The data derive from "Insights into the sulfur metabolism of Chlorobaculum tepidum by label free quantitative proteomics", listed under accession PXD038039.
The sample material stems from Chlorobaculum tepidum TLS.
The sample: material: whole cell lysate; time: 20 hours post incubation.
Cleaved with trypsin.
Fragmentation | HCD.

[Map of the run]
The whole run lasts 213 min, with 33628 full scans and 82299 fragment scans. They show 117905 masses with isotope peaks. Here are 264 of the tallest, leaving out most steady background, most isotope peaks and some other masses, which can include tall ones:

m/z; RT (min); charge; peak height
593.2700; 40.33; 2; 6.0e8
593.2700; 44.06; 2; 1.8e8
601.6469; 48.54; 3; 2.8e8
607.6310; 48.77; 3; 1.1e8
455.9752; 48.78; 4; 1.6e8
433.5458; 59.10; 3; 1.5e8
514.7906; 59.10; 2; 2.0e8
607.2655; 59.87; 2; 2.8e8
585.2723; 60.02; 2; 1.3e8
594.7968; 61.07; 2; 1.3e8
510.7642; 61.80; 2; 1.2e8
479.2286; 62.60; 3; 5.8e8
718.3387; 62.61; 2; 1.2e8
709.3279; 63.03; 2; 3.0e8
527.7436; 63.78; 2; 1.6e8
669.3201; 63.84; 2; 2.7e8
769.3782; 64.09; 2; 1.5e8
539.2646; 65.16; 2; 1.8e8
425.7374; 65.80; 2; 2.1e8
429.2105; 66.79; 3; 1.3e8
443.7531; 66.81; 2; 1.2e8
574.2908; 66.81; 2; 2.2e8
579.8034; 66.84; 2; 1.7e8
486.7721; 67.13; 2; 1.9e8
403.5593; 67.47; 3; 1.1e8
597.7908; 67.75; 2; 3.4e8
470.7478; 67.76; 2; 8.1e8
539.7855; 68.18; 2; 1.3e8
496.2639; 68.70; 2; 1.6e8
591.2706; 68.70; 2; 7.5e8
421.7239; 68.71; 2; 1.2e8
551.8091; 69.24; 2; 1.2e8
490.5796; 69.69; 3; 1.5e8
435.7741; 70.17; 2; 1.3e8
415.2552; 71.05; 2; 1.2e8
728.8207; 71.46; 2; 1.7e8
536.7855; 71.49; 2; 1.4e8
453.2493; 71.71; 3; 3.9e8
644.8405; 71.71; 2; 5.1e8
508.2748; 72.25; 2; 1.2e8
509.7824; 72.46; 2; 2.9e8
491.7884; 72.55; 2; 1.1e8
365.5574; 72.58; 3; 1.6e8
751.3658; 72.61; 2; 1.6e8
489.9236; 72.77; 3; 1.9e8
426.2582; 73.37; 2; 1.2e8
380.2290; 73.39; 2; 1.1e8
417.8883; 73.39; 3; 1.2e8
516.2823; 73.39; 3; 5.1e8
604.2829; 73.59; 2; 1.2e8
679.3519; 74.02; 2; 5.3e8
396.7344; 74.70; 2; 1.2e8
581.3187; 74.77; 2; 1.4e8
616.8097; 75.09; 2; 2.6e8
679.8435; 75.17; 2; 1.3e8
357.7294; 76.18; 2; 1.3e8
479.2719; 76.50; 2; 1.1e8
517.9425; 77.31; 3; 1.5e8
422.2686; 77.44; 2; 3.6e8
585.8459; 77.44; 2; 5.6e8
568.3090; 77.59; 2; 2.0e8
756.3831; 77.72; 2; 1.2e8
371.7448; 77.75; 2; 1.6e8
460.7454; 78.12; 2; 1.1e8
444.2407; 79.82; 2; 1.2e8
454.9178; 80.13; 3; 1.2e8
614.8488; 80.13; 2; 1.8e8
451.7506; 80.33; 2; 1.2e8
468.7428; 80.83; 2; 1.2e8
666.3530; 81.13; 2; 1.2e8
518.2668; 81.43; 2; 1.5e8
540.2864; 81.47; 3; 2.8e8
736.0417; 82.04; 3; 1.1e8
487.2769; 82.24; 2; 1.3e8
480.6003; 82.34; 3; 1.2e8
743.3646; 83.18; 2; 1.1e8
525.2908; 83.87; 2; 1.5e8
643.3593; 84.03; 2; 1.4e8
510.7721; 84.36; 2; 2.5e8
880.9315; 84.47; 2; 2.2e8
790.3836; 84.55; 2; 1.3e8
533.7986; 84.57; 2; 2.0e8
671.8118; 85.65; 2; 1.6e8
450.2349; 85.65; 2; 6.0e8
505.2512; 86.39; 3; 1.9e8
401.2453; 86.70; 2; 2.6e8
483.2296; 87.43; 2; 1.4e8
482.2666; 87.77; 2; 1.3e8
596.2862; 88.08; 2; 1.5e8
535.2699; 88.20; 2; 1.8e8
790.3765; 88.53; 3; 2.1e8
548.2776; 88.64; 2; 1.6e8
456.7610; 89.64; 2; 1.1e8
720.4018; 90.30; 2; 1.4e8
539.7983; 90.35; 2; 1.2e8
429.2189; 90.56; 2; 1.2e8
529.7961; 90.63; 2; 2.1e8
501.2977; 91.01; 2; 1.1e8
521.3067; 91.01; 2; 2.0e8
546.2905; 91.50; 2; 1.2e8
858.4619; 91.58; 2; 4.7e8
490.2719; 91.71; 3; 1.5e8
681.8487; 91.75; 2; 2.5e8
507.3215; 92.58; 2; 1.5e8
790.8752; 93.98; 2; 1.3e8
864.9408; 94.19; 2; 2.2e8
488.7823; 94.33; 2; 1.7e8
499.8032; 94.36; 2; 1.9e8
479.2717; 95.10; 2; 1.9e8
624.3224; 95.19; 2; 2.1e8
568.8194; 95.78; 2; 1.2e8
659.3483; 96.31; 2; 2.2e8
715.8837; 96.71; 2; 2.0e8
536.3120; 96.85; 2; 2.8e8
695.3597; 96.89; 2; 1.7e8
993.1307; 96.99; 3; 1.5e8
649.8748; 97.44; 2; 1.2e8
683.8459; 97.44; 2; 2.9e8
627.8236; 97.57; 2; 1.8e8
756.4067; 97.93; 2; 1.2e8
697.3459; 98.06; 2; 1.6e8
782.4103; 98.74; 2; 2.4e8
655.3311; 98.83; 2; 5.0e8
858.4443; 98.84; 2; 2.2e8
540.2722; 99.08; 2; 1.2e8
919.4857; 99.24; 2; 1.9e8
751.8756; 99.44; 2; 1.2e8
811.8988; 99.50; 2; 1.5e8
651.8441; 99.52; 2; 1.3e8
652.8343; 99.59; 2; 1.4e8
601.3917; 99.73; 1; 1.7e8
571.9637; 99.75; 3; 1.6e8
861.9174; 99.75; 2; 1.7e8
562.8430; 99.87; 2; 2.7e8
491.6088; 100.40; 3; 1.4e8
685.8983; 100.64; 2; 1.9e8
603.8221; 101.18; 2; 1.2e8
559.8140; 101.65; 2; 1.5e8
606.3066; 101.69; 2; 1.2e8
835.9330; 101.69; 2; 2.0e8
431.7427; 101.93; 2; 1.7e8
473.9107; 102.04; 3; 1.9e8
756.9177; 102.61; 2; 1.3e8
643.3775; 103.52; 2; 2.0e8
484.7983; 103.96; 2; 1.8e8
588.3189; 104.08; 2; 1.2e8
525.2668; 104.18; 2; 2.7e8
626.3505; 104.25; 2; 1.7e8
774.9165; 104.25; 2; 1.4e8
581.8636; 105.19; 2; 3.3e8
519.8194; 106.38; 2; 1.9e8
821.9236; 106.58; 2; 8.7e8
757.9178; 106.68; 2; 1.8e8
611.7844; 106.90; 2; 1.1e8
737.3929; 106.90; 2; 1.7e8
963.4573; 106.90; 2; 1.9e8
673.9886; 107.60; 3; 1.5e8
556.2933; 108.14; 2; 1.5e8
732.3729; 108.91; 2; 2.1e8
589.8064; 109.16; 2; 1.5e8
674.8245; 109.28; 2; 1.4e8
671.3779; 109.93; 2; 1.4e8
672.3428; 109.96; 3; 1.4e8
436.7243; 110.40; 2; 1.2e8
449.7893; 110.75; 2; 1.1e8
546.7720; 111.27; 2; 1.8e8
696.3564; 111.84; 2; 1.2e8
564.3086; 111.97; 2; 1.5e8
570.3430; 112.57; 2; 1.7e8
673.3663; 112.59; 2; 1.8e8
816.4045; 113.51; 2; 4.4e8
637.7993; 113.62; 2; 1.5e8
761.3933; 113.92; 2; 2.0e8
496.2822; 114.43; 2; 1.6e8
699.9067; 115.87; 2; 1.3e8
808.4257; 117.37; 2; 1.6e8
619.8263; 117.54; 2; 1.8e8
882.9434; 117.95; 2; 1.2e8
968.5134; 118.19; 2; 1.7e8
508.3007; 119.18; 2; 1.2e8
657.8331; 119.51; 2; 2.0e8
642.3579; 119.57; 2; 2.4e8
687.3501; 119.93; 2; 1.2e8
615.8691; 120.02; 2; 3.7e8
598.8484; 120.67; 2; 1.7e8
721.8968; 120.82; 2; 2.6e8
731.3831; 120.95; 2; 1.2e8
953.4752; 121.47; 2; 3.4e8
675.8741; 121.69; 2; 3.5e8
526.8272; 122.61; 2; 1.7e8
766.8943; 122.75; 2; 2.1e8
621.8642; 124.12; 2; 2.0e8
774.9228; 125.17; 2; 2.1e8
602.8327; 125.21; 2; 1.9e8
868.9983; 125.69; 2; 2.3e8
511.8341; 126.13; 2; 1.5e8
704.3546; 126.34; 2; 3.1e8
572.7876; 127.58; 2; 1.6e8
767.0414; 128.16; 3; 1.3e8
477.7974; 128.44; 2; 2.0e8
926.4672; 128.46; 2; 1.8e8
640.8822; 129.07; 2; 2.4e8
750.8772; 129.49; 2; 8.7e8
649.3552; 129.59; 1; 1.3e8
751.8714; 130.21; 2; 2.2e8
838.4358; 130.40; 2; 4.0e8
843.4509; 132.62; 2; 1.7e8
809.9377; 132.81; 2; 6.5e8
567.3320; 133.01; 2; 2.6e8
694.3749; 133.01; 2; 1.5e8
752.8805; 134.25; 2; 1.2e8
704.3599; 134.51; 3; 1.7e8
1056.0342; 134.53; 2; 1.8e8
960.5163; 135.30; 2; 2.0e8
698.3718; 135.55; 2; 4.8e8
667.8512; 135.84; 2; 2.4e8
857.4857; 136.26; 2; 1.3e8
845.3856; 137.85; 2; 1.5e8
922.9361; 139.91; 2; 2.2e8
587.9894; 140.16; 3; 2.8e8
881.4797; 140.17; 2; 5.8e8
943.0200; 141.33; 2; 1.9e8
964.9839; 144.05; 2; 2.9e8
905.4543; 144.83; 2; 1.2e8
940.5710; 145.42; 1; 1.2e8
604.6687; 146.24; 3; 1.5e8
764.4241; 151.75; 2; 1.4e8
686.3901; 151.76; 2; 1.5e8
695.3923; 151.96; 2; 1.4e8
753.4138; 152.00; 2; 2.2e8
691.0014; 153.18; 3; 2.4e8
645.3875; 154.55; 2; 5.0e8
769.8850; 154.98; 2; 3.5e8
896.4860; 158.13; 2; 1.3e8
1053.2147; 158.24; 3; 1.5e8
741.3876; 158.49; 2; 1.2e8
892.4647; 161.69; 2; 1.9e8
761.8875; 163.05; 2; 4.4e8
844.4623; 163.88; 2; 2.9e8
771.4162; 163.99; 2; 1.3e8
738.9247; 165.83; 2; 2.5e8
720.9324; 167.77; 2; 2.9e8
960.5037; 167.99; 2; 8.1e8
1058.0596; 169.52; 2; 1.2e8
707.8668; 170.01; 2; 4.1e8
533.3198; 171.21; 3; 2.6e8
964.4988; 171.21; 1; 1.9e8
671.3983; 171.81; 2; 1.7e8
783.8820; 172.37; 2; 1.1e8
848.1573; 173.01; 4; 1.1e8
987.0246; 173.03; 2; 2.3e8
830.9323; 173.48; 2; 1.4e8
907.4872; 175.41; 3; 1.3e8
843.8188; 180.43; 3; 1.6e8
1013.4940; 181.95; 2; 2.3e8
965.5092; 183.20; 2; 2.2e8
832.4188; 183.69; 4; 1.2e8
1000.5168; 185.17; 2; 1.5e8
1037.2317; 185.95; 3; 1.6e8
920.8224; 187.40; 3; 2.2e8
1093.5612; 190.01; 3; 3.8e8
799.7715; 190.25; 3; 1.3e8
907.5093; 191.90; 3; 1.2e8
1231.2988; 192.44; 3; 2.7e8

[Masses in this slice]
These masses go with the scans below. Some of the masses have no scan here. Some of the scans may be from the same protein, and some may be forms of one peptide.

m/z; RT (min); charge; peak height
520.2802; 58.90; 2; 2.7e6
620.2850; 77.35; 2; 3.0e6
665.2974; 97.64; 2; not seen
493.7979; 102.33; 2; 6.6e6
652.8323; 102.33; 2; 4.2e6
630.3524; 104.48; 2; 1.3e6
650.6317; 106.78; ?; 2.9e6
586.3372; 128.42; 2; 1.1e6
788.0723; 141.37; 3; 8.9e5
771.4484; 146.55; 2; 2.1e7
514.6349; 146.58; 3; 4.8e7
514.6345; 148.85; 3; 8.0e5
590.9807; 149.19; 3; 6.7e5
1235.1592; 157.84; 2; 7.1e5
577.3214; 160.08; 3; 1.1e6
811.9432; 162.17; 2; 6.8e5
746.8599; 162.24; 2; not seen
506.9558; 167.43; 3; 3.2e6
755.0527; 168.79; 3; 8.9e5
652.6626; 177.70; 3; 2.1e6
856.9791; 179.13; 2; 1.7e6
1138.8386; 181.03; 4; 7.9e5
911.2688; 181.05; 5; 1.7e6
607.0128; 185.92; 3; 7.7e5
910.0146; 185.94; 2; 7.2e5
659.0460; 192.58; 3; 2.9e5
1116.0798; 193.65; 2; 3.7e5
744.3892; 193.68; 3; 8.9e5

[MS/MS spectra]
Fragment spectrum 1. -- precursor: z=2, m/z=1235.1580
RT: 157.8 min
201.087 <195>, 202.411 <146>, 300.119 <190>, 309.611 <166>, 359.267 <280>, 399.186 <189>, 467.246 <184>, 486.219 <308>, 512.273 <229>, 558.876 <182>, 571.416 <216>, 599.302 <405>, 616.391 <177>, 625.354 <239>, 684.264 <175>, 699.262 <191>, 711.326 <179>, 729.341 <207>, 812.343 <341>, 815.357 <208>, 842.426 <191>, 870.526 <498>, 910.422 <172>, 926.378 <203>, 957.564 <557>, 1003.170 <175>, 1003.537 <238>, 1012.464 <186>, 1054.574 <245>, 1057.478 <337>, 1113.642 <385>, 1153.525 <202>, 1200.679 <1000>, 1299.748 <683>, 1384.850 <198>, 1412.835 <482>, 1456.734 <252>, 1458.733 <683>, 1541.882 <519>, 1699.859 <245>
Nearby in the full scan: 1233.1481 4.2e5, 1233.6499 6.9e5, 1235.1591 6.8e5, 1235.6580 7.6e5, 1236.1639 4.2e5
First choice: IGLSDDNNVEIVSGVSPSDVILVK, probable, 90%
Protein: CzcB-like barrel-sandwich hybrid domain-containing protein (CT0377, Q8KFF0)
Peak identities:
y3	359.267
y5	571.416
y8	870.526
y9	957.564
y11	1113.642
y12	1200.679
y13	1299.748
y14	1412.835
y15	1541.882
b10	1057.478
b8-NH3	812.343
b9-H2O	910.422
b11-NH3	1153.525
int PSD	300.119
int PSDV	399.186
int PSDVI	512.273
int PSDVIL	625.354

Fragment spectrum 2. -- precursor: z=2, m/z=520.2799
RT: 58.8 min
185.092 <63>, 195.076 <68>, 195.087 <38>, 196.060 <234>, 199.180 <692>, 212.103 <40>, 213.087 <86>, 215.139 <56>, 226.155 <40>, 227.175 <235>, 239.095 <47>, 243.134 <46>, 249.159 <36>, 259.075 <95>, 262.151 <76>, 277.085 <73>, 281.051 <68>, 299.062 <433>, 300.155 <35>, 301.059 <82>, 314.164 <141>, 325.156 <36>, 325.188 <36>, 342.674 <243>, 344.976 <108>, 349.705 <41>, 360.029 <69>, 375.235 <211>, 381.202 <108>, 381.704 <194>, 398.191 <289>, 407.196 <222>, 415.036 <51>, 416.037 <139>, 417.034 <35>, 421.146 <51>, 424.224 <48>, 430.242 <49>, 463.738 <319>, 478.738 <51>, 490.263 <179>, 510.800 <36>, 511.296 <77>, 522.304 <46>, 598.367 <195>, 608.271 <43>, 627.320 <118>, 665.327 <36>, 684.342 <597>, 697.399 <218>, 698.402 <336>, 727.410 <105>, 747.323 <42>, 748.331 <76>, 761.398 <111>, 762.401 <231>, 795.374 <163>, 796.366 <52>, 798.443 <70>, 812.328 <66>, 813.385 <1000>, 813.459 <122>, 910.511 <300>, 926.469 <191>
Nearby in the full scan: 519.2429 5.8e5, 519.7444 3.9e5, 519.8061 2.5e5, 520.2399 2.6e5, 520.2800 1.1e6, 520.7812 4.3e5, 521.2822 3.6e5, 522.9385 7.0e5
First choice: LLEGHDLSR, confident, 99%
Protein: Anthranilate phosphoribosyltransferase (trpD, Q8KC17)
Peak identities:
y2	262.151
y3	375.235
y4	490.263
y5	627.320
y5(2+)	314.164
y6	684.342
y6(2+)	342.674
y7	813.385
y7(2+)	407.196
y8	926.469
y8(2+)	463.738
b2	227.175
b6	665.327
y7-H2O	795.374
y7-NH3	796.366
y7-H2O(2+)	398.191
a2	199.180
int GH	195.087
int LE-CO	215.139
int LE	243.134
int LEG	300.155

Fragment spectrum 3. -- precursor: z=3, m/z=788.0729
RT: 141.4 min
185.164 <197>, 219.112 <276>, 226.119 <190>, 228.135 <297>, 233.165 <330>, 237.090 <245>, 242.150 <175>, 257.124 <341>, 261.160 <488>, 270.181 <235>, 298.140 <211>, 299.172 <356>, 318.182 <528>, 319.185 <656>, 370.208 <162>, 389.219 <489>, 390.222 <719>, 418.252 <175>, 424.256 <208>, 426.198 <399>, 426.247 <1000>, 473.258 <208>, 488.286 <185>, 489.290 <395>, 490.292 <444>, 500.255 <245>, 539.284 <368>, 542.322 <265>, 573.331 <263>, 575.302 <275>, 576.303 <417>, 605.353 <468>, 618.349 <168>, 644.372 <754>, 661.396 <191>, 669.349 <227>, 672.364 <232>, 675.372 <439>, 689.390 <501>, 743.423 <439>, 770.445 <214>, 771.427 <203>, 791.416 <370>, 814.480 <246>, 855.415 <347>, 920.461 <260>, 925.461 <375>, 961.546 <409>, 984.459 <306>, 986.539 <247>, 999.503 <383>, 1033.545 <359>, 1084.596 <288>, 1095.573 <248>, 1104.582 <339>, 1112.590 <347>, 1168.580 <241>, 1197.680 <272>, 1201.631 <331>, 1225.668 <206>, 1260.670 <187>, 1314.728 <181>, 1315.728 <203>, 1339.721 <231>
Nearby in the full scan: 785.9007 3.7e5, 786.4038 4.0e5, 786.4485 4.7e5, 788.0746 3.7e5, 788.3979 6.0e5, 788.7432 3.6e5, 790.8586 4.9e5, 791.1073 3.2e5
First choice: PAEQITVADIGVAIEGEPHLM(+15.99)R, probable, 90%
Protein: Rrf2 family protein (CT0525, Q8KF07)
Peak identities:
y5	669.349
y7	855.415
y8	984.459
y10	1168.580
b3	298.140
b4	426.198
b5	539.284
b9	925.461
b11	1095.573
y5-CH4SO	605.353
y7-CH4SO	791.416
y8-CH4SO	920.461
y9-CH4SO	1033.545
y10-CH4SO	1104.582
y12-CH4SO	1260.670

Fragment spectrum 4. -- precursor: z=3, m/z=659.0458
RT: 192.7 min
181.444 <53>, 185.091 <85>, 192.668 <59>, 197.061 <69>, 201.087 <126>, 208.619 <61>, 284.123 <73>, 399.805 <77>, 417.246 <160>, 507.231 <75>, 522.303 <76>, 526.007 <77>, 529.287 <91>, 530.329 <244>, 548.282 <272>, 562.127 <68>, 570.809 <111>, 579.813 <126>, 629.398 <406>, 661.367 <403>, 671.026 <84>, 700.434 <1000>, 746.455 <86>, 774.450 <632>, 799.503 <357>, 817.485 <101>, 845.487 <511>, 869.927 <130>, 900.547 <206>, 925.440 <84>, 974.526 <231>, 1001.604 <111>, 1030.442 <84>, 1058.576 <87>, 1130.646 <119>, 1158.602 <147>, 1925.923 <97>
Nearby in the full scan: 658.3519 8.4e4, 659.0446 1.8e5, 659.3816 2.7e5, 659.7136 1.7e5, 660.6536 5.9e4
First choice: RIYDLLAETTVAVLLER, confident, 99%
Protein: Rrf2 family protein (CT0525, Q8KF07)
Peak identities:
y3	417.246
y4	530.329
y5	629.398
y6	700.434
y7	799.503
y8	900.547
y9	1001.604
y10	1130.646
b4	548.282
b5	661.367
b6	774.450
b7	845.487
b8	974.526
b3-NH3(2+)	208.619
b9-H2O(2+)	529.287
b10-H2O(2+)	579.813
a6	746.455
int AE	201.087

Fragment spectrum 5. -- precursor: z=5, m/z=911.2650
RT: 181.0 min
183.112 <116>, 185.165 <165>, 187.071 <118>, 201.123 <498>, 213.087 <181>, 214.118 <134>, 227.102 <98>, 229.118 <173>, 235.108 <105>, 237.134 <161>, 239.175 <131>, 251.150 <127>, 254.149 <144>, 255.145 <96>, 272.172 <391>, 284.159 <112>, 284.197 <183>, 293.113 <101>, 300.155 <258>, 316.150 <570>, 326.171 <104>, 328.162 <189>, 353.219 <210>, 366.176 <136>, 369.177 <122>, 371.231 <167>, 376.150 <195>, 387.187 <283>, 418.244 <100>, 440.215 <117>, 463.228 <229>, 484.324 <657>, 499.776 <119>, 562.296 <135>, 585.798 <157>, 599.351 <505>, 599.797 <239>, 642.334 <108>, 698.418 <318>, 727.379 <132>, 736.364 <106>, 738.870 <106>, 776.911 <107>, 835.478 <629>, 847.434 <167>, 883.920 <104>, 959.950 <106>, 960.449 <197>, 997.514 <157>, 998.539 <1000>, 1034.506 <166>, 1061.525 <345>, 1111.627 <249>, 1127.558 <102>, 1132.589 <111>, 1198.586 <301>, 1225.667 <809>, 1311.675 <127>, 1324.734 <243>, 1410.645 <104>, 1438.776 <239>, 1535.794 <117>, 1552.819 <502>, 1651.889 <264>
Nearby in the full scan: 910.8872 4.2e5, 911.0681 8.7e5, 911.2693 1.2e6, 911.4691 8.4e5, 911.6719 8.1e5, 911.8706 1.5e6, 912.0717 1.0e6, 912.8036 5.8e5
First choice: AVISLDAYPDIHVEGVVDHIYYESTLVNNVNIYHVDIVPR isolated at M+1, probable, 90%
Protein: CzcB-like barrel-sandwich hybrid domain-containing protein (CT0377, Q8KFF0)
Peak identities:
y2	272.172
y4	484.324
y6	698.418
y7	835.478
y7(2+)	418.244
y8	998.539
y8(2+)	499.776
y9	1111.627
y10	1225.667
y11	1324.734
y12	1438.776
y13	1552.819
y13(2+)	776.911
y14	1651.889
b3	284.197
b4	371.231
y2-NH3	255.145
y13-NH3	1535.794
b4-H2O	353.219
int IS-H2O	183.112
int DA	187.071
int IS	201.123
int PD	213.087
int VN	214.118
int LD	229.118
int AY	235.108
int HV	237.134
int IH	251.150
int YE	293.113
int LDA	300.155
int SLD	316.150
int PDI	326.171
int VNN	328.162
int DIH	366.176
int YPD	376.150
int SLDA	387.187
int IYY	440.215
int PDIH	463.228
int PDIHV	562.296

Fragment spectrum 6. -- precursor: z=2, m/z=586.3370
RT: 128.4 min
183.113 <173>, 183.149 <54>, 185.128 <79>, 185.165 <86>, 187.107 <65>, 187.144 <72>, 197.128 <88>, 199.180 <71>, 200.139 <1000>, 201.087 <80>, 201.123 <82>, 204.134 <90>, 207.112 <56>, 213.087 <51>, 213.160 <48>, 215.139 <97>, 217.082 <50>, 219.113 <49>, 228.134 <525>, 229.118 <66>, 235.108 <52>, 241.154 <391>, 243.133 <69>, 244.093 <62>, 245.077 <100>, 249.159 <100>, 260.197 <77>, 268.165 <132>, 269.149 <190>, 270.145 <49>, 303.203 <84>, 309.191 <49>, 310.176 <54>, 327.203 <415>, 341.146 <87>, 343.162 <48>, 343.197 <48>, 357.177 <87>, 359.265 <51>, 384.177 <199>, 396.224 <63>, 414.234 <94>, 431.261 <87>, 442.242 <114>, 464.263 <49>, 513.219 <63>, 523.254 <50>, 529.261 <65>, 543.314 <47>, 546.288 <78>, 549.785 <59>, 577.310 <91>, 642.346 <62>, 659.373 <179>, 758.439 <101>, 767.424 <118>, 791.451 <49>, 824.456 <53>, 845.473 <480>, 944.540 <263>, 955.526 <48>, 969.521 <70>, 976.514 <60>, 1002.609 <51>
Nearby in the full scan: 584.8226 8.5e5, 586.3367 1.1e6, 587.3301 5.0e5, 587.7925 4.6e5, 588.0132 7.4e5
First choice: NLVSVIDQVGK, confident, 99%
Protein: Large ribosomal subunit protein uL10 (rplJ, Q8KG17)
Peak identities:
y2	204.134
y3	303.203
y4	431.261
y5	546.288
y6	659.373
y7	758.439
y8	845.473
y9	944.540
b2	228.134
b3	327.203
b4	414.234
y2-NH3	187.107
y5-NH3	529.261
y6-NH3	642.346
y9-NH3(2+)	464.263
b3-H2O	309.191
b3-NH3	310.176
b4-H2O	396.224
a2	200.139
int LV-CO	185.165
int ID-CO	201.123
int LV	213.160
int ID	229.118
int DQ	244.093
int DQV	343.162
int IDQ	357.177

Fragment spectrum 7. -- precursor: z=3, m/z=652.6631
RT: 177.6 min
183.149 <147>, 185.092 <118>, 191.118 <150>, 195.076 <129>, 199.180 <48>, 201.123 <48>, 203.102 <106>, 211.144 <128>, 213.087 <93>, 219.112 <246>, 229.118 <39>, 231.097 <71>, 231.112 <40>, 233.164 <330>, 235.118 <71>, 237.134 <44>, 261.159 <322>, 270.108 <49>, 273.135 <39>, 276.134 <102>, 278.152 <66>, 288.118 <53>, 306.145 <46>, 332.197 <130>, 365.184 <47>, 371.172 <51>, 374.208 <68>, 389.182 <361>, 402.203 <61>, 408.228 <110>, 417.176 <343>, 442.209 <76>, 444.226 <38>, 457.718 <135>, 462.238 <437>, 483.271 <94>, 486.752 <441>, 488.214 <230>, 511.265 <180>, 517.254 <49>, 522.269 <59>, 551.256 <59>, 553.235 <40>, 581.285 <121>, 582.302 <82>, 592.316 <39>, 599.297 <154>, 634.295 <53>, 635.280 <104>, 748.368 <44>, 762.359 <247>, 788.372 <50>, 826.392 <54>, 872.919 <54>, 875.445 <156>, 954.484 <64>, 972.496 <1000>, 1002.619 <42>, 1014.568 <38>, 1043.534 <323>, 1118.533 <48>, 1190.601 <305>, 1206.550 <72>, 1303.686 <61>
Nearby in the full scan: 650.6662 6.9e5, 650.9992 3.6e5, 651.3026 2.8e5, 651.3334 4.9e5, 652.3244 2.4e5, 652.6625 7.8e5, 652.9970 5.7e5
First choice: ETGFAFLFAPLYHPSMK, confident, 99%
Protein: Anthranilate phosphoribosyltransferase (trpD, Q8KC17)
Peak identities:
y2	278.152
y3	365.184
y4	462.238
y5	599.297
y6	762.359
y7	875.445
y8	972.496
y8(2+)	486.752
y9	1043.534
y9(2+)	522.269
y10	1190.601
y11	1303.686
b2	231.097
b3	288.118
y4-H2O	444.226
y5-H2O	581.285
y8-H2O	954.484
b2-H2O	213.087
b3-H2O	270.108
b4-H2O	417.176
b5-H2O	488.214
b6-H2O	635.280
b7-H2O	748.368
a2	203.102
int PL-CO	183.149
int PS	185.092
int FA-CO	191.118
int PL	211.144
int FA	219.112
int FL-CO	233.164
int HP	235.118
int FL	261.159
int GFA	276.134
int TGF	306.145
int AFL	332.197
int PLY	374.208
int FLF	408.228
int PLYH	511.265

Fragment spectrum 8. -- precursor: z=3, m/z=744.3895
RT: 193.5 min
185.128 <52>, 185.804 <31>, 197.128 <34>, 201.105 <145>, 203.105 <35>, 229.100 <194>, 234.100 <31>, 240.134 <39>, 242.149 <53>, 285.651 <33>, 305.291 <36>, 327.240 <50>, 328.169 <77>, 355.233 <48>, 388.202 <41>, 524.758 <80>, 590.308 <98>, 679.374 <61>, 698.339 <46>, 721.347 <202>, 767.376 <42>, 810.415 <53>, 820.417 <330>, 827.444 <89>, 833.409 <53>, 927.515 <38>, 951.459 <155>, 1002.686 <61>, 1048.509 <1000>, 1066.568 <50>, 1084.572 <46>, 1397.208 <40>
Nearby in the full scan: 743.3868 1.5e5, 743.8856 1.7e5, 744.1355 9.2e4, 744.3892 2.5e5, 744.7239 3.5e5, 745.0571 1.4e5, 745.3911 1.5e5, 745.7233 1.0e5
First choice: LAGLLNNMVASVPMVMNAVMR, confident, 99%
Protein: Large ribosomal subunit protein uL10 (rplJ, Q8KG17)
Peak identities:
y5	590.308
y6	721.347
y7	820.417
y8	951.459
y9	1048.509
y9(2+)	524.758
b2	185.128
b3	242.149
b4	355.233
b8	827.444
b11	1084.572
y3-NH3	388.202
b7-NH3	679.374
b8-NH3	810.415
b11-H2O	1066.568
a4	327.240
int VP	197.128
int PM-CO	201.105
int PM	229.100
int VPM	328.169

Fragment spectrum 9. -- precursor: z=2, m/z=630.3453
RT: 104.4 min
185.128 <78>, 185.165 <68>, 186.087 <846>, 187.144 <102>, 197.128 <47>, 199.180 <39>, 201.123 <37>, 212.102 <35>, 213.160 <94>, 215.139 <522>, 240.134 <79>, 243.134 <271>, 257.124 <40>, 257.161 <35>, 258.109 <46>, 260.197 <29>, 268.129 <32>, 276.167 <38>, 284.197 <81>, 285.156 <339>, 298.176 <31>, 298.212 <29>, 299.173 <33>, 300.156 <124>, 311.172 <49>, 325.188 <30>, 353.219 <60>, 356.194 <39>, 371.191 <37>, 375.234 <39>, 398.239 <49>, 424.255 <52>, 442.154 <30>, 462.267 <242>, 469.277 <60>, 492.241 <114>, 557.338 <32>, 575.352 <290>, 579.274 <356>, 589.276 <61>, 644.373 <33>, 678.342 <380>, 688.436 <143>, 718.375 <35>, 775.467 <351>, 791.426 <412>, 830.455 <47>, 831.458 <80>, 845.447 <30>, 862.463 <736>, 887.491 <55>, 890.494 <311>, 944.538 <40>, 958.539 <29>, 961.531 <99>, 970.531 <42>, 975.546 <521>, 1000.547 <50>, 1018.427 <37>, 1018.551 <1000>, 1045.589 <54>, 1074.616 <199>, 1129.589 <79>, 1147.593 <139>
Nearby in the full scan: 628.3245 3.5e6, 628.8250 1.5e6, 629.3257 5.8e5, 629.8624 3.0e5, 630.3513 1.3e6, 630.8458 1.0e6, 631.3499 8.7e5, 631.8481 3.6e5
First choice: GQVLALVSSTER, probable, 90%
Protein: CzcB-like barrel-sandwich hybrid domain-containing protein (CT0377, Q8KFF0)
Peak identities:
y4	492.241
y5	579.274
y6	678.342
y7	791.426
y8	862.463
y9	975.546
y10	1074.616
b2	186.087
b3	285.156
b4	398.239
b5	469.277
b3-NH3	268.129
a3	257.161
int LA	185.128
int VL-CO	185.165
int VL	213.160
int VLA	284.197
int LAL	298.212

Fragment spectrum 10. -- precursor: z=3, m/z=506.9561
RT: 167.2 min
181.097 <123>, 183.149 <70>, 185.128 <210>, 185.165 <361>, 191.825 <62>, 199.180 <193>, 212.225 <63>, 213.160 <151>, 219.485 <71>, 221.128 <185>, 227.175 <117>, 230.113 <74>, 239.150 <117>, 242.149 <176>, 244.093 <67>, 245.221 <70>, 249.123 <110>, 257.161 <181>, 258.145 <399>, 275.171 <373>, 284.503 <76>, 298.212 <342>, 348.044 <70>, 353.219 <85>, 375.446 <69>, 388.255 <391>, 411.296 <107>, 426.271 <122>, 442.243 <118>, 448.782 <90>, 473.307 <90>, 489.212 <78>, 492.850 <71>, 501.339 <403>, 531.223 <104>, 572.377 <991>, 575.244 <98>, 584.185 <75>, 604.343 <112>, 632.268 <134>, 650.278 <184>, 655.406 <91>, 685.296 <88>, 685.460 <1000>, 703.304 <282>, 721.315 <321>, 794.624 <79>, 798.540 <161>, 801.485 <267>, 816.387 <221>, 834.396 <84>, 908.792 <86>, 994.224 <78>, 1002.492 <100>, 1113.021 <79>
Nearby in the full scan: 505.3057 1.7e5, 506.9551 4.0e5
First choice: FTDAGTGAILALLQK, confident, 99%
Protein: Anthranilate phosphoribosyltransferase (trpD, Q8KC17)
Peak identities:
y2	275.171
y3	388.255
y4	501.339
y5	572.377
y6	685.460
y7	798.540
b2	249.123
b7	650.278
b8	721.315
b9	834.396
y2-H2O	257.161
y2-NH3	258.145
b6-H2O	575.244
b7-H2O	632.268
b8-H2O	703.304
b9-H2O	816.387
a2	221.128
int AI	185.128
int IL-CO	199.180
int IL	227.175
int AGT	230.113
int LQ	242.149
int DAG	244.093
int AIL	298.212
int ILAL	411.296
int ALLQ	426.271

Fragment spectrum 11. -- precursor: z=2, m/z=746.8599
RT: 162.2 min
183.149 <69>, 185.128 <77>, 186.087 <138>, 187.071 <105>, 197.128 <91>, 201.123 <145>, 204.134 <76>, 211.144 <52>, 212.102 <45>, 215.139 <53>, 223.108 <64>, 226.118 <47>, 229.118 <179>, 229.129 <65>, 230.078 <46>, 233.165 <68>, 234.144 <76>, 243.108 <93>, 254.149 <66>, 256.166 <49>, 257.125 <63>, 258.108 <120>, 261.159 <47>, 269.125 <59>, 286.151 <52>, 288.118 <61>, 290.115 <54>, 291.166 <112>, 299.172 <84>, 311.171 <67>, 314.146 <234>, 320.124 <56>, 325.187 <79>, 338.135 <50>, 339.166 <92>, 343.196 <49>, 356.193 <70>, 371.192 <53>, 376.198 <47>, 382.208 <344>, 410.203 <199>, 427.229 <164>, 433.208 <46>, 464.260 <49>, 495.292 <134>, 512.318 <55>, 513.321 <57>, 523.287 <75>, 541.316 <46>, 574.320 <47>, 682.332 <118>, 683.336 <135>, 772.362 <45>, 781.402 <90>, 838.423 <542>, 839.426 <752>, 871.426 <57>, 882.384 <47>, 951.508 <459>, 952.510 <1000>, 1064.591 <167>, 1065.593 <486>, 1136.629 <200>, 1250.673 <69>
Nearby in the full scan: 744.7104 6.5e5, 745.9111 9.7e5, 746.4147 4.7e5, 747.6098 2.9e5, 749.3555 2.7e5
First choice: none found
Several fragments fit a peptide of similar m/z: LGANAILGVSMAFAR (2+, m/z 745.91): b4 356.193, b5 427.229, y4 464.260, y6 682.332, y7 781.402, y8 838.423, y9 951.508, y10 1064.591

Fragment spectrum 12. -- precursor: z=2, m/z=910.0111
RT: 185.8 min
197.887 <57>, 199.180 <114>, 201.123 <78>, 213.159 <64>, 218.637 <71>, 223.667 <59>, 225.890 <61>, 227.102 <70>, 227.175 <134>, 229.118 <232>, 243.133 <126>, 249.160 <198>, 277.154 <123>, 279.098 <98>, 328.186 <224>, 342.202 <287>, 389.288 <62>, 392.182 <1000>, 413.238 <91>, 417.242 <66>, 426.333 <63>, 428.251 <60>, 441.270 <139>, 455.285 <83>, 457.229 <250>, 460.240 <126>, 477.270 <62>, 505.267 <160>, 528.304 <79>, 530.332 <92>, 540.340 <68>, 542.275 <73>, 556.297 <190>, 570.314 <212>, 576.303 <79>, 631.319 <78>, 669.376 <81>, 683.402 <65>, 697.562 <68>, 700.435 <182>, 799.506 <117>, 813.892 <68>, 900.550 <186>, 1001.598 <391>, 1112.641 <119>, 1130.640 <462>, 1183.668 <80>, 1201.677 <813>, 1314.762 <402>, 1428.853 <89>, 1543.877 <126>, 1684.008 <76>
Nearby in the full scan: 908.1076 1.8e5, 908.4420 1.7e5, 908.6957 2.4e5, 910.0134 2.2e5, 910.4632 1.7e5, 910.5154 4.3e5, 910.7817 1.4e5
Compared with scan 4, the neutral mass is about 156.11 Da lighter. Shared peaks include scan 4's y3, y4, y6, y7, y8, y9 and y10. Shifted by that mass: that scan's b4 to 392.182 (b3 here), b5 to 505.267 (b4 here).
First choice: IYDLLAETTVAVLLER, confident, 99%
Protein: Rrf2 family protein (CT0525, Q8KF07)
Peak identities:
y3	417.242
y4	530.332
y6	700.435
y7	799.506
y8	900.550
y9	1001.598
y10	1130.640
y11	1201.677
y12	1314.762
b2	277.154
b3	392.182
b4	505.267
y6-NH3	683.402
y11-H2O	1183.668
a2	249.160
a4	477.270
int LL-CO	199.180
int TV	201.123
int VL	213.159
int LL	227.175
int DL	229.118
int LE	243.133
int YD	279.098
int DLL	342.202
int DLLA	413.238
int VLLE	455.285

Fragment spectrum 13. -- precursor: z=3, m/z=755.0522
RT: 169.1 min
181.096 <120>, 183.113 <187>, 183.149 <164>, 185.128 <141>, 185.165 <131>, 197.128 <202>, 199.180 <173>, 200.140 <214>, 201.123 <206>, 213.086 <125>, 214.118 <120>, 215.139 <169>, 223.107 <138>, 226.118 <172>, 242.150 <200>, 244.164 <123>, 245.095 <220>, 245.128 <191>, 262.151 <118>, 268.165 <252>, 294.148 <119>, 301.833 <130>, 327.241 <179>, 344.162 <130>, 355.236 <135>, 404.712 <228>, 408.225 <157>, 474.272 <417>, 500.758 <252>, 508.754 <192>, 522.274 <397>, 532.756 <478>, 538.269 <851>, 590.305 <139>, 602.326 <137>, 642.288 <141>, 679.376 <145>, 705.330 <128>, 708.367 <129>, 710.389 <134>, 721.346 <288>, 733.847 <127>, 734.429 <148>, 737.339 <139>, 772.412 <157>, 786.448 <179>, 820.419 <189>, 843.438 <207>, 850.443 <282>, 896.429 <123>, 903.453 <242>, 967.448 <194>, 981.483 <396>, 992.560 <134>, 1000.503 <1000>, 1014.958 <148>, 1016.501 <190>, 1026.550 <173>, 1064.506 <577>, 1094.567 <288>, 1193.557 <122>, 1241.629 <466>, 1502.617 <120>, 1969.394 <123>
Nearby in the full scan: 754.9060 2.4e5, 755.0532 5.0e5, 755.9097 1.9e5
Relative to scan 8, this peptide measures about 31.99 Da heavier. Shared peaks include that scan's b2, b3, b4, y5, y6 and y7.
First choice: LAGLLNNM(+15.99)VASVPM(+15.99)VMNAVMR, probable, 85%
Protein: Large ribosomal subunit protein uL10 (rplJ, Q8KG17)
Peak identities:
y5	590.305
y6	721.346
y7	820.419
y8	967.448
y9	1064.506
y9(2+)	532.756
b2	185.128
b3	242.150
b4	355.236
b8	843.438
y8-CH4SO	903.453
y9-CH4SO	1000.503
y9-CH4SO(2+)	500.758
b7-NH3	679.376
a4	327.241

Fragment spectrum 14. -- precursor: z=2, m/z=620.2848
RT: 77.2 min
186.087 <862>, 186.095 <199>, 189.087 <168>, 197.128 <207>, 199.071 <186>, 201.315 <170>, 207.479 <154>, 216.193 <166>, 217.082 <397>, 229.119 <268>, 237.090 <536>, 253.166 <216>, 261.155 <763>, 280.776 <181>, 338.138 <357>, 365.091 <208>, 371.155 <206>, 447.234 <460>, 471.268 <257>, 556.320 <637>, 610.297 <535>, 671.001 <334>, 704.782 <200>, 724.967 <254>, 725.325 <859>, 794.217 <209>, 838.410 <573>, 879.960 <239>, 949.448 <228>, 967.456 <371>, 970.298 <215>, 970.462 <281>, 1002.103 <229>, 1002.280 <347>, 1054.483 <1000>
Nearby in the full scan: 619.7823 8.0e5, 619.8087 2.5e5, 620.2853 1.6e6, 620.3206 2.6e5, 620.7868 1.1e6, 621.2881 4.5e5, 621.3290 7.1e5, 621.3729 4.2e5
First choice: GQSEIDYWNK, confident, 99%
Protein: CzcB-like barrel-sandwich hybrid domain-containing protein (CT0377, Q8KFF0)
Peak identities:
y2	261.155
y3	447.234
y4	610.297
y5	725.325
y6	838.410
y7	967.456
y8	1054.483
b2	186.087
y7-H2O	949.448
int SE-CO	189.087
int SE-H2O	199.071
int SE	217.082
int ID	229.119

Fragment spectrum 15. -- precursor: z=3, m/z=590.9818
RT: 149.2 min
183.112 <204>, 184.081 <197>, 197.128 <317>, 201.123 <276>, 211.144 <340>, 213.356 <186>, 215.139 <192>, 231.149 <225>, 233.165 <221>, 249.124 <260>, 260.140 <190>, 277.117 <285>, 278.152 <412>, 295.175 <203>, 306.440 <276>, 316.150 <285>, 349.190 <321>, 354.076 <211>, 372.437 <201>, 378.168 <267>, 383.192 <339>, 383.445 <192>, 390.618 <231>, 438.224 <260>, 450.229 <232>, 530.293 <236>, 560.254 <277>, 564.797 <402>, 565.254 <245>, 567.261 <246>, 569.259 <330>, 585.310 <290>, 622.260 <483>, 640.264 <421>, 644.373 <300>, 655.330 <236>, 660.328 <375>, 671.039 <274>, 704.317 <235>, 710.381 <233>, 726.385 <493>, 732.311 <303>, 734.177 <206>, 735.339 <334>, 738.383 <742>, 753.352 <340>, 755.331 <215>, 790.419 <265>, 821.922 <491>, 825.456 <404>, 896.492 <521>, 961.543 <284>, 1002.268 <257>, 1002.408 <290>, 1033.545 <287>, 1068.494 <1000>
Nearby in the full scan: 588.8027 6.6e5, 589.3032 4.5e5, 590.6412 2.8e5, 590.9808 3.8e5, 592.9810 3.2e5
First choice: KFEYGLHAVTYLAMK, confident, 99%
Protein: Rrf2 family protein (CT0525, Q8KF07)
Peak identities:
y2	278.152
y3	349.190
y6	726.385
y7	825.456
y8	896.492
y9	1033.545
y14(2+)	821.922
b6	738.383
b7(2+)	438.224
b11(2+)	655.330
b10-H2O(2+)	564.797
prec-NH3(3+)	585.310

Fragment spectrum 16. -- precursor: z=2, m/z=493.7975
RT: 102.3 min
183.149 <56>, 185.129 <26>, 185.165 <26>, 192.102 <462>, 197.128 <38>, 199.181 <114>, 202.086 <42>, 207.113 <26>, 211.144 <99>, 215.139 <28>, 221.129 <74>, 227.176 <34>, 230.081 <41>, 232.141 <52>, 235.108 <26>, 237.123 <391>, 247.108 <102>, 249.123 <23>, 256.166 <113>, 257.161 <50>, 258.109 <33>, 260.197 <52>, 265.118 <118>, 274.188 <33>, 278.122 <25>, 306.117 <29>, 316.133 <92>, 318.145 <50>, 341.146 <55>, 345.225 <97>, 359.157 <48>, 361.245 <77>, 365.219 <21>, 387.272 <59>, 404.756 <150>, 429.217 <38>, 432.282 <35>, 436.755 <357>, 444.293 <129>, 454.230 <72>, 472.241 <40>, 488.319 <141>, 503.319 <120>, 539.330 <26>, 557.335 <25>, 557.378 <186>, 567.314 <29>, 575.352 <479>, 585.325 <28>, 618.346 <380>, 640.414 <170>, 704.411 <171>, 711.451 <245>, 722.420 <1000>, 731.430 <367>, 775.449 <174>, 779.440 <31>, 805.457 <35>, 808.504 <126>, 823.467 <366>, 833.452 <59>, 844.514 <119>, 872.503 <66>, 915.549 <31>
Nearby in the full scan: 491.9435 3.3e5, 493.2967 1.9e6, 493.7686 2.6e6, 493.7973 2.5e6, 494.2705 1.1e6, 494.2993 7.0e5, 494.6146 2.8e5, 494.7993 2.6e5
First choice: AALLDAATLK, confident, 99%
Protein: CzcB-like barrel-sandwich hybrid domain-containing protein (CT0377, Q8KFF0)
Peak identities:
y2	260.197
y3	361.245
y4	432.282
y5	503.319
y6	618.346
y7	731.430
y8	844.514
y9	915.549
b3	256.166
Probably co-isolated: IPAM(+15.99)LVIGR (2+, m/z 493.30): b2 211.144, y2 232.141, y3 345.225, b4 429.217, y4 444.293, y5 557.378, y6 704.411, y7 775.449, y8 872.503

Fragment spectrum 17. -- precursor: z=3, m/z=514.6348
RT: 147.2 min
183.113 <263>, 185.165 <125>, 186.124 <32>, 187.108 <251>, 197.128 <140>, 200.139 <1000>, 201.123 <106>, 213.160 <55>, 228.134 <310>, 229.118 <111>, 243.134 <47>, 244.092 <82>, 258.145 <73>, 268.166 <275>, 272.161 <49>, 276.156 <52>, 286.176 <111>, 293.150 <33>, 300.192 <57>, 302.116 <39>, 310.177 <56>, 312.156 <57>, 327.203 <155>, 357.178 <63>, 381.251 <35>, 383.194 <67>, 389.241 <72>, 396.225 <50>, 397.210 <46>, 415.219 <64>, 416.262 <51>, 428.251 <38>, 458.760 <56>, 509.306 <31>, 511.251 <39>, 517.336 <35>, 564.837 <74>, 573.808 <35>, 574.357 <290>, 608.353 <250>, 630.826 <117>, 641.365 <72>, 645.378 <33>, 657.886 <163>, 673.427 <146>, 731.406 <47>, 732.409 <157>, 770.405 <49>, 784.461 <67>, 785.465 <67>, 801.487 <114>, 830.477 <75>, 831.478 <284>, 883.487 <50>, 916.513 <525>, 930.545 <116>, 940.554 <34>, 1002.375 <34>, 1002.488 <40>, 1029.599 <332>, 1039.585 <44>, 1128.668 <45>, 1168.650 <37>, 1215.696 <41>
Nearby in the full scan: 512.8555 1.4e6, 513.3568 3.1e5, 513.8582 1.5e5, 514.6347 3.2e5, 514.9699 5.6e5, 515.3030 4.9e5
Against scan 6, this peptide measures about 370.22 Da heavier. The peaks in common include that scan's b2 and b3. Shifted by that mass: that scan's y2 to 574.357 (y5 here), y3 to 673.427 (y6 here), y4 to 801.487 (y7 here), y5 to 916.513 (y8 here), y6 to 1029.599 (y9 here).
First choice: NLVSVIDQVGKLEK, confident, 99%
Protein: Large ribosomal subunit protein uL10 (rplJ, Q8KG17)
Peak identities:
y2	276.156
y3	389.241
y4	517.336
y5	574.357
y6	673.427
y7	801.487
y8	916.513
y8(2+)	458.760
y9	1029.599
y10	1128.668
y10(2+)	564.837
y11	1215.696
y11(2+)	608.353
y12(2+)	657.886
b2	228.134
b3	327.203
y2-H2O	258.145
y7-NH3	784.461
b3-NH3	310.177
b4-H2O	396.225
b4-NH3	397.210
a2	200.139
int LV-CO	185.165
int GK	186.124
int VS	187.108
int ID-CO	201.123
int LV	213.160
int ID	229.118
int LE	243.134
int DQ	244.092
int VSV-H2O	268.166
int VSV	286.176
int LVS	300.192
int IDQ	357.178
int SVID	415.219
int GKLE	428.251
y7-NH3 13C	785.465

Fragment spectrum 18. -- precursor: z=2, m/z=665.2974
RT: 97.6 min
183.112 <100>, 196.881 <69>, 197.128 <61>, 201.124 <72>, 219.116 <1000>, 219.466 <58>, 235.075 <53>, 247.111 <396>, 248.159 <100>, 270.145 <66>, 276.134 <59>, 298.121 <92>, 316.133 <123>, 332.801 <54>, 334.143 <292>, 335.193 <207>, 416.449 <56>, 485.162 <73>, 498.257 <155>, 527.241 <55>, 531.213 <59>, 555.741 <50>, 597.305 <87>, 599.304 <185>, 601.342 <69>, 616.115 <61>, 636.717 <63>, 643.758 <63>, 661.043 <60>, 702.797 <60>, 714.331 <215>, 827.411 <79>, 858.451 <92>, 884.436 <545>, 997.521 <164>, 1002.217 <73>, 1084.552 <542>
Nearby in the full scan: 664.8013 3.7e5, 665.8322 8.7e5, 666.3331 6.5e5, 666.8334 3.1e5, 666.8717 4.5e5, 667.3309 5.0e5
First choice: not identified
Several fragments fit a peptide of similar m/z: M(+15.99)VSLGIDTYSTK (2+, m/z 665.83): b2 247.111, y2 248.159, b3 334.143, y3 335.193, y4 498.257, y5 599.304, y6 714.331, y7 827.411, y8 884.436, y9 997.521, y10 1084.552

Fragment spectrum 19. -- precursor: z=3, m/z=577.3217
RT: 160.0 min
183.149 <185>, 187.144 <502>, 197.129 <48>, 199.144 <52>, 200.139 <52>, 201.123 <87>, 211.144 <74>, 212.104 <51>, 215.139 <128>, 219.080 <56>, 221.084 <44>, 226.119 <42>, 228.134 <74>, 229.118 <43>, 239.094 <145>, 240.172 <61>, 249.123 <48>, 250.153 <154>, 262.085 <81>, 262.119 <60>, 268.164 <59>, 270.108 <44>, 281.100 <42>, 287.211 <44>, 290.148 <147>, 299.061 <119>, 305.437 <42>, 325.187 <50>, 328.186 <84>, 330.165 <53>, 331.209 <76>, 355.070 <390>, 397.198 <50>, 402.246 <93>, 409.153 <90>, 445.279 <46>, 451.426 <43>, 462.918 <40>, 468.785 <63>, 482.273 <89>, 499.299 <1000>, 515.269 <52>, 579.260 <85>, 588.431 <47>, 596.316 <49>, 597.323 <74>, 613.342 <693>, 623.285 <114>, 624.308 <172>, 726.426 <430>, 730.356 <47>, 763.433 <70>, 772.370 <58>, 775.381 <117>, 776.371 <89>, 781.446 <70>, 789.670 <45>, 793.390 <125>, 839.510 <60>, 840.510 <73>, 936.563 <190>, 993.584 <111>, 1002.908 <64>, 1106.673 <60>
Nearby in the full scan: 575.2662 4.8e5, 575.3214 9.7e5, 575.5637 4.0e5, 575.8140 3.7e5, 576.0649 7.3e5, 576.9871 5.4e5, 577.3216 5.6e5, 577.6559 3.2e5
First choice: TIFNM(+15.99)LGPIINPAGVR isolated at M+1, confident, 99%
Protein: Anthranilate phosphoribosyltransferase (trpD, Q8KC17)
Peak identities:
y3	331.209
y4	402.246
y5	499.299
y5(2+)	250.153
y6	613.342
y7	726.426
y8	839.510
y9	936.563
y9(2+)	468.785
y10	993.584
y11	1106.673
b2	215.139
b5	623.285
b7	793.390
y5-NH3	482.273
y6-NH3	596.316
b2-H2O	197.129
b7-H2O	775.381
b7-NH3	776.371
a2	187.144
int PI-CO	183.149
int IN-CO	200.139
int PI	211.144
int NP	212.104
int PAG	226.119
int IN	228.134
int NM(+15.99)	262.085
int FN	262.119
int LGP	268.164
int INP	325.187
int FNM(+15.99)	409.153
y6-NH3 13C	597.323
y8 13C	840.510

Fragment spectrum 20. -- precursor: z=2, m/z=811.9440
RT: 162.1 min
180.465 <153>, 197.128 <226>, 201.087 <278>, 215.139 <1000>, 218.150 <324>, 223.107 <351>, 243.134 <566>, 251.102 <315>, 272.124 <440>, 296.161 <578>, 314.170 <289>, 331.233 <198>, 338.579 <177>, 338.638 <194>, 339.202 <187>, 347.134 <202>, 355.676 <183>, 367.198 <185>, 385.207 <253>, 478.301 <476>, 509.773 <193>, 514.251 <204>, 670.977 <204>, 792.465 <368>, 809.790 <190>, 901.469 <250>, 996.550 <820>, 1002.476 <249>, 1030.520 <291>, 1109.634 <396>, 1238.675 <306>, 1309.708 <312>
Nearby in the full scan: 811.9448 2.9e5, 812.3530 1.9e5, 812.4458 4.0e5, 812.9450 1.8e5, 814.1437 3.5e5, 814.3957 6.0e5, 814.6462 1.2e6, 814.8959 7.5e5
First choice: ELAAEIGFSQVFLAK, confident, 99%
Protein: Rrf2 family protein (CT0525, Q8KF07)
Peak identities:
y2	218.150
y3	331.233
y4	478.301
y7	792.465
y9	996.550
y10	1109.634
y11	1238.675
y12	1309.708
b2	243.134
b3	314.170
b4	385.207
b5	514.251
b3-H2O	296.161
b4-H2O	367.198
a2	215.139
int AE	201.087
int AAE	272.124

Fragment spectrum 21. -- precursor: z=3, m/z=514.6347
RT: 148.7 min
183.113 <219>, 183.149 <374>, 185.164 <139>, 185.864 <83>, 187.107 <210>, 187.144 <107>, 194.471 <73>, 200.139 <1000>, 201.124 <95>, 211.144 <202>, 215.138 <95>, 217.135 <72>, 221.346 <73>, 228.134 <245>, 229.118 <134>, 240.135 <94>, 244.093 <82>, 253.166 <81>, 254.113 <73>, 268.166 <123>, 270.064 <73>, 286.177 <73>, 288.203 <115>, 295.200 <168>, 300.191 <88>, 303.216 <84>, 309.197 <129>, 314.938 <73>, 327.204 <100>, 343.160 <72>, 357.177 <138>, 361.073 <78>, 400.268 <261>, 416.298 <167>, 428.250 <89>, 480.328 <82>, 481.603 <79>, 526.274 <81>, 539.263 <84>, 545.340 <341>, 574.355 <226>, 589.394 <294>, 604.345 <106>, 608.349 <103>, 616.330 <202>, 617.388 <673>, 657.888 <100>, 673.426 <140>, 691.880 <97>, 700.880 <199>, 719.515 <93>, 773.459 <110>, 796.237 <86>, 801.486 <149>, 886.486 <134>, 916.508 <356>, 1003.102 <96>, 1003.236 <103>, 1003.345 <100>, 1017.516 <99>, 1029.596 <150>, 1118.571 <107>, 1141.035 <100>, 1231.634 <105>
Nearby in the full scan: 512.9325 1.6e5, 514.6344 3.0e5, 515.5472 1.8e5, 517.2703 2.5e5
Same precursor as scan 17. Shared peaks include scan 17's b3, y5, y6, y7, y8, y9, y11(2+) and y12(2+).
First choice: NLVSVIDQVGKLEK, confident, 99%
Protein: Large ribosomal subunit protein uL10 (rplJ, Q8KG17)
Peak identities:
y5	574.355
y6	673.426
y7	801.486
y8	916.508
y9	1029.596
y11(2+)	608.349
y12(2+)	657.888
b2	228.134
b3	327.204
b3-H2O	309.197
a2	200.139
int VSV-H2O	268.166
int VSV	286.177
int LVS	300.191
int DQV	343.160
int IDQ	357.177
int GKLE	428.250
Probably co-isolated: IRIPHPILTDEDLEKIR (4+, m/z 515.30): y2 288.203, y3 416.298, b4 480.328, y4 545.340, b5 617.388, y6 773.459, y9 1118.571

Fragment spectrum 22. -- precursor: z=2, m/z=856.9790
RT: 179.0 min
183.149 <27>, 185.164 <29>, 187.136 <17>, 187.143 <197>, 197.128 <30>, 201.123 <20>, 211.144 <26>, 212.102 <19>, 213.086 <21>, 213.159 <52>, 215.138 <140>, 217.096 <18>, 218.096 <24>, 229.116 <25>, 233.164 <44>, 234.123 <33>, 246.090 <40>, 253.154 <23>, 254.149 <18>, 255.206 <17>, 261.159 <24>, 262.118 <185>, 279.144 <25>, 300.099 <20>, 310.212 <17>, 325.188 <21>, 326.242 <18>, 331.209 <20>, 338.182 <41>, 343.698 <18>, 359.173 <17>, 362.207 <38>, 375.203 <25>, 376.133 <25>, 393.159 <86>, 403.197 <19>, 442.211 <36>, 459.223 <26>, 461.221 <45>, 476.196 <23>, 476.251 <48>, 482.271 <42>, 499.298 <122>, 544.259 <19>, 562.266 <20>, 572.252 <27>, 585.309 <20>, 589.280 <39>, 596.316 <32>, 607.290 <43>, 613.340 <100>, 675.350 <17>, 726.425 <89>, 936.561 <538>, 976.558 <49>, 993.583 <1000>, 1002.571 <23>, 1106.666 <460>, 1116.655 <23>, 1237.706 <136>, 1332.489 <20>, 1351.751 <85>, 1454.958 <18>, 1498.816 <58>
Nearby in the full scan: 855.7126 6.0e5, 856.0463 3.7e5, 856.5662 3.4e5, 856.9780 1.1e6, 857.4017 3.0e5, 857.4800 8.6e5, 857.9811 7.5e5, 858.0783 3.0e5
First choice: TIFNMLGPIINPAGVR, confident, 99%
Protein: Anthranilate phosphoribosyltransferase (trpD, Q8KC17)
Peak identities:
y3	331.209
y5	499.298
y6	613.340
y7	726.425
y9	936.561
y10	993.583
y11	1106.666
y12	1237.706
y13	1351.751
y14	1498.816
b2	215.138
b3	362.207
b4	476.251
b5	607.290
y5-NH3	482.271
y6-NH3	596.316
y10-NH3	976.558
b2-H2O	197.128
b4-NH3	459.223
b5-H2O	589.280
a2	187.143
int PI-CO	183.149
int PI	211.144
int NP	212.102
int NM-CO	218.096
int IF-CO	233.164
int FN-CO	234.123
int NM	246.090
int IF	261.159
int FN	262.118
int INP	325.188
int NML	359.173
int IFN	375.203
int FNM	393.159

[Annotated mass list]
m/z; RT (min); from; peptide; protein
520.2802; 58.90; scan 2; LLEGHDLSR; trpD
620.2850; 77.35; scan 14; GQSEIDYWNK; CzcB-like barrel-sandwich hybrid domain-containing protein (Q8KFF0)
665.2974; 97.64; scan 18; unlabelled; -
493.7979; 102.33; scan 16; AALLDAATLK; CzcB-like barrel-sandwich hybrid domain-containing protein (Q8KFF0)
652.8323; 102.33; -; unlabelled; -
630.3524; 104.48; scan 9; GQVLALVSSTER; CzcB-like barrel-sandwich hybrid domain-containing protein (Q8KFF0)
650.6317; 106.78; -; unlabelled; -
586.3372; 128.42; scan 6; NLVSVIDQVGK; rplJ
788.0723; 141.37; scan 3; PAEQITVADIGVAIEGEPHLM(+15.99)R; Rrf2 family protein (Q8KF07)
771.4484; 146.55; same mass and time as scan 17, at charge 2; NLVSVIDQVGKLEK; rplJ
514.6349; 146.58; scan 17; NLVSVIDQVGKLEK; rplJ
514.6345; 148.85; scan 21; NLVSVIDQVGKLEK; rplJ
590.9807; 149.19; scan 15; KFEYGLHAVTYLAMK; Rrf2 family protein (Q8KF07)
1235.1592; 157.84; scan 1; IGLSDDNNVEIVSGVSPSDVILVK; CzcB-like barrel-sandwich hybrid domain-containing protein (Q8KFF0)
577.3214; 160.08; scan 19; TIFNM(+15.99)LGPIINPAGVR isolated at M+1; trpD
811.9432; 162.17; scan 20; ELAAEIGFSQVFLAK; Rrf2 family protein (Q8KF07)
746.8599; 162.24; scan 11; unlabelled; -
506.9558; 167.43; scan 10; FTDAGTGAILALLQK; trpD
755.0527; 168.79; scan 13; LAGLLNNM(+15.99)VASVPM(+15.99)VMNAVMR; rplJ
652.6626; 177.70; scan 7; ETGFAFLFAPLYHPSMK; trpD
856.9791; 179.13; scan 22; TIFNMLGPIINPAGVR; trpD
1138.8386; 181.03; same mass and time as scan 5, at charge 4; AVISLDAYPDIHVEGVVDHIYYESTLVNNVNIYHVDIVPR isolated at M+1; CzcB-like barrel-sandwich hybrid domain-containing protein (Q8KFF0)
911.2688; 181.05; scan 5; AVISLDAYPDIHVEGVVDHIYYESTLVNNVNIYHVDIVPR isolated at M+1; CzcB-like barrel-sandwich hybrid domain-containing protein (Q8KFF0)
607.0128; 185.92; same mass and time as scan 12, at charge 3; IYDLLAETTVAVLLER; Rrf2 family protein (Q8KF07)
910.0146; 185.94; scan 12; IYDLLAETTVAVLLER; Rrf2 family protein (Q8KF07)
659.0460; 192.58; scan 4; RIYDLLAETTVAVLLER; Rrf2 family protein (Q8KF07)
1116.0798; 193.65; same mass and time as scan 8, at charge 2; LAGLLNNMVASVPMVMNAVMR; rplJ
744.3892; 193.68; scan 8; LAGLLNNMVASVPMVMNAVMR; rplJ

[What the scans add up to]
- Scans 1, 5, 9, 14 and 16: 5 peptides of CzcB-like barrel-sandwich hybrid domain-containing protein (CT0377, Q8KFF0). These scans cover residues 88-119, 178-217 and 275-298 of its 327 residues.
- Scans 2, 7, 10, 19 and 22: 4 peptides of Anthranilate phosphoribosyltransferase (trpD, Q8KC17). These scans cover residues 10-18, 33-47, 144-160 and 173-188 of its 351 residues.
- Scans 3, 4, 12, 15 and 20: 5 peptides of Rrf2 family protein (CT0525, Q8KF07). These scans cover residues 7-21, 31-45, 71-92 and 118-134 of its 136 residues.
- Scans 6, 8, 13, 17 and 21: 3 peptides of Large ribosomal subunit protein uL10 (rplJ, Q8KG17). These scans cover residues 139-173 of its 173 residues.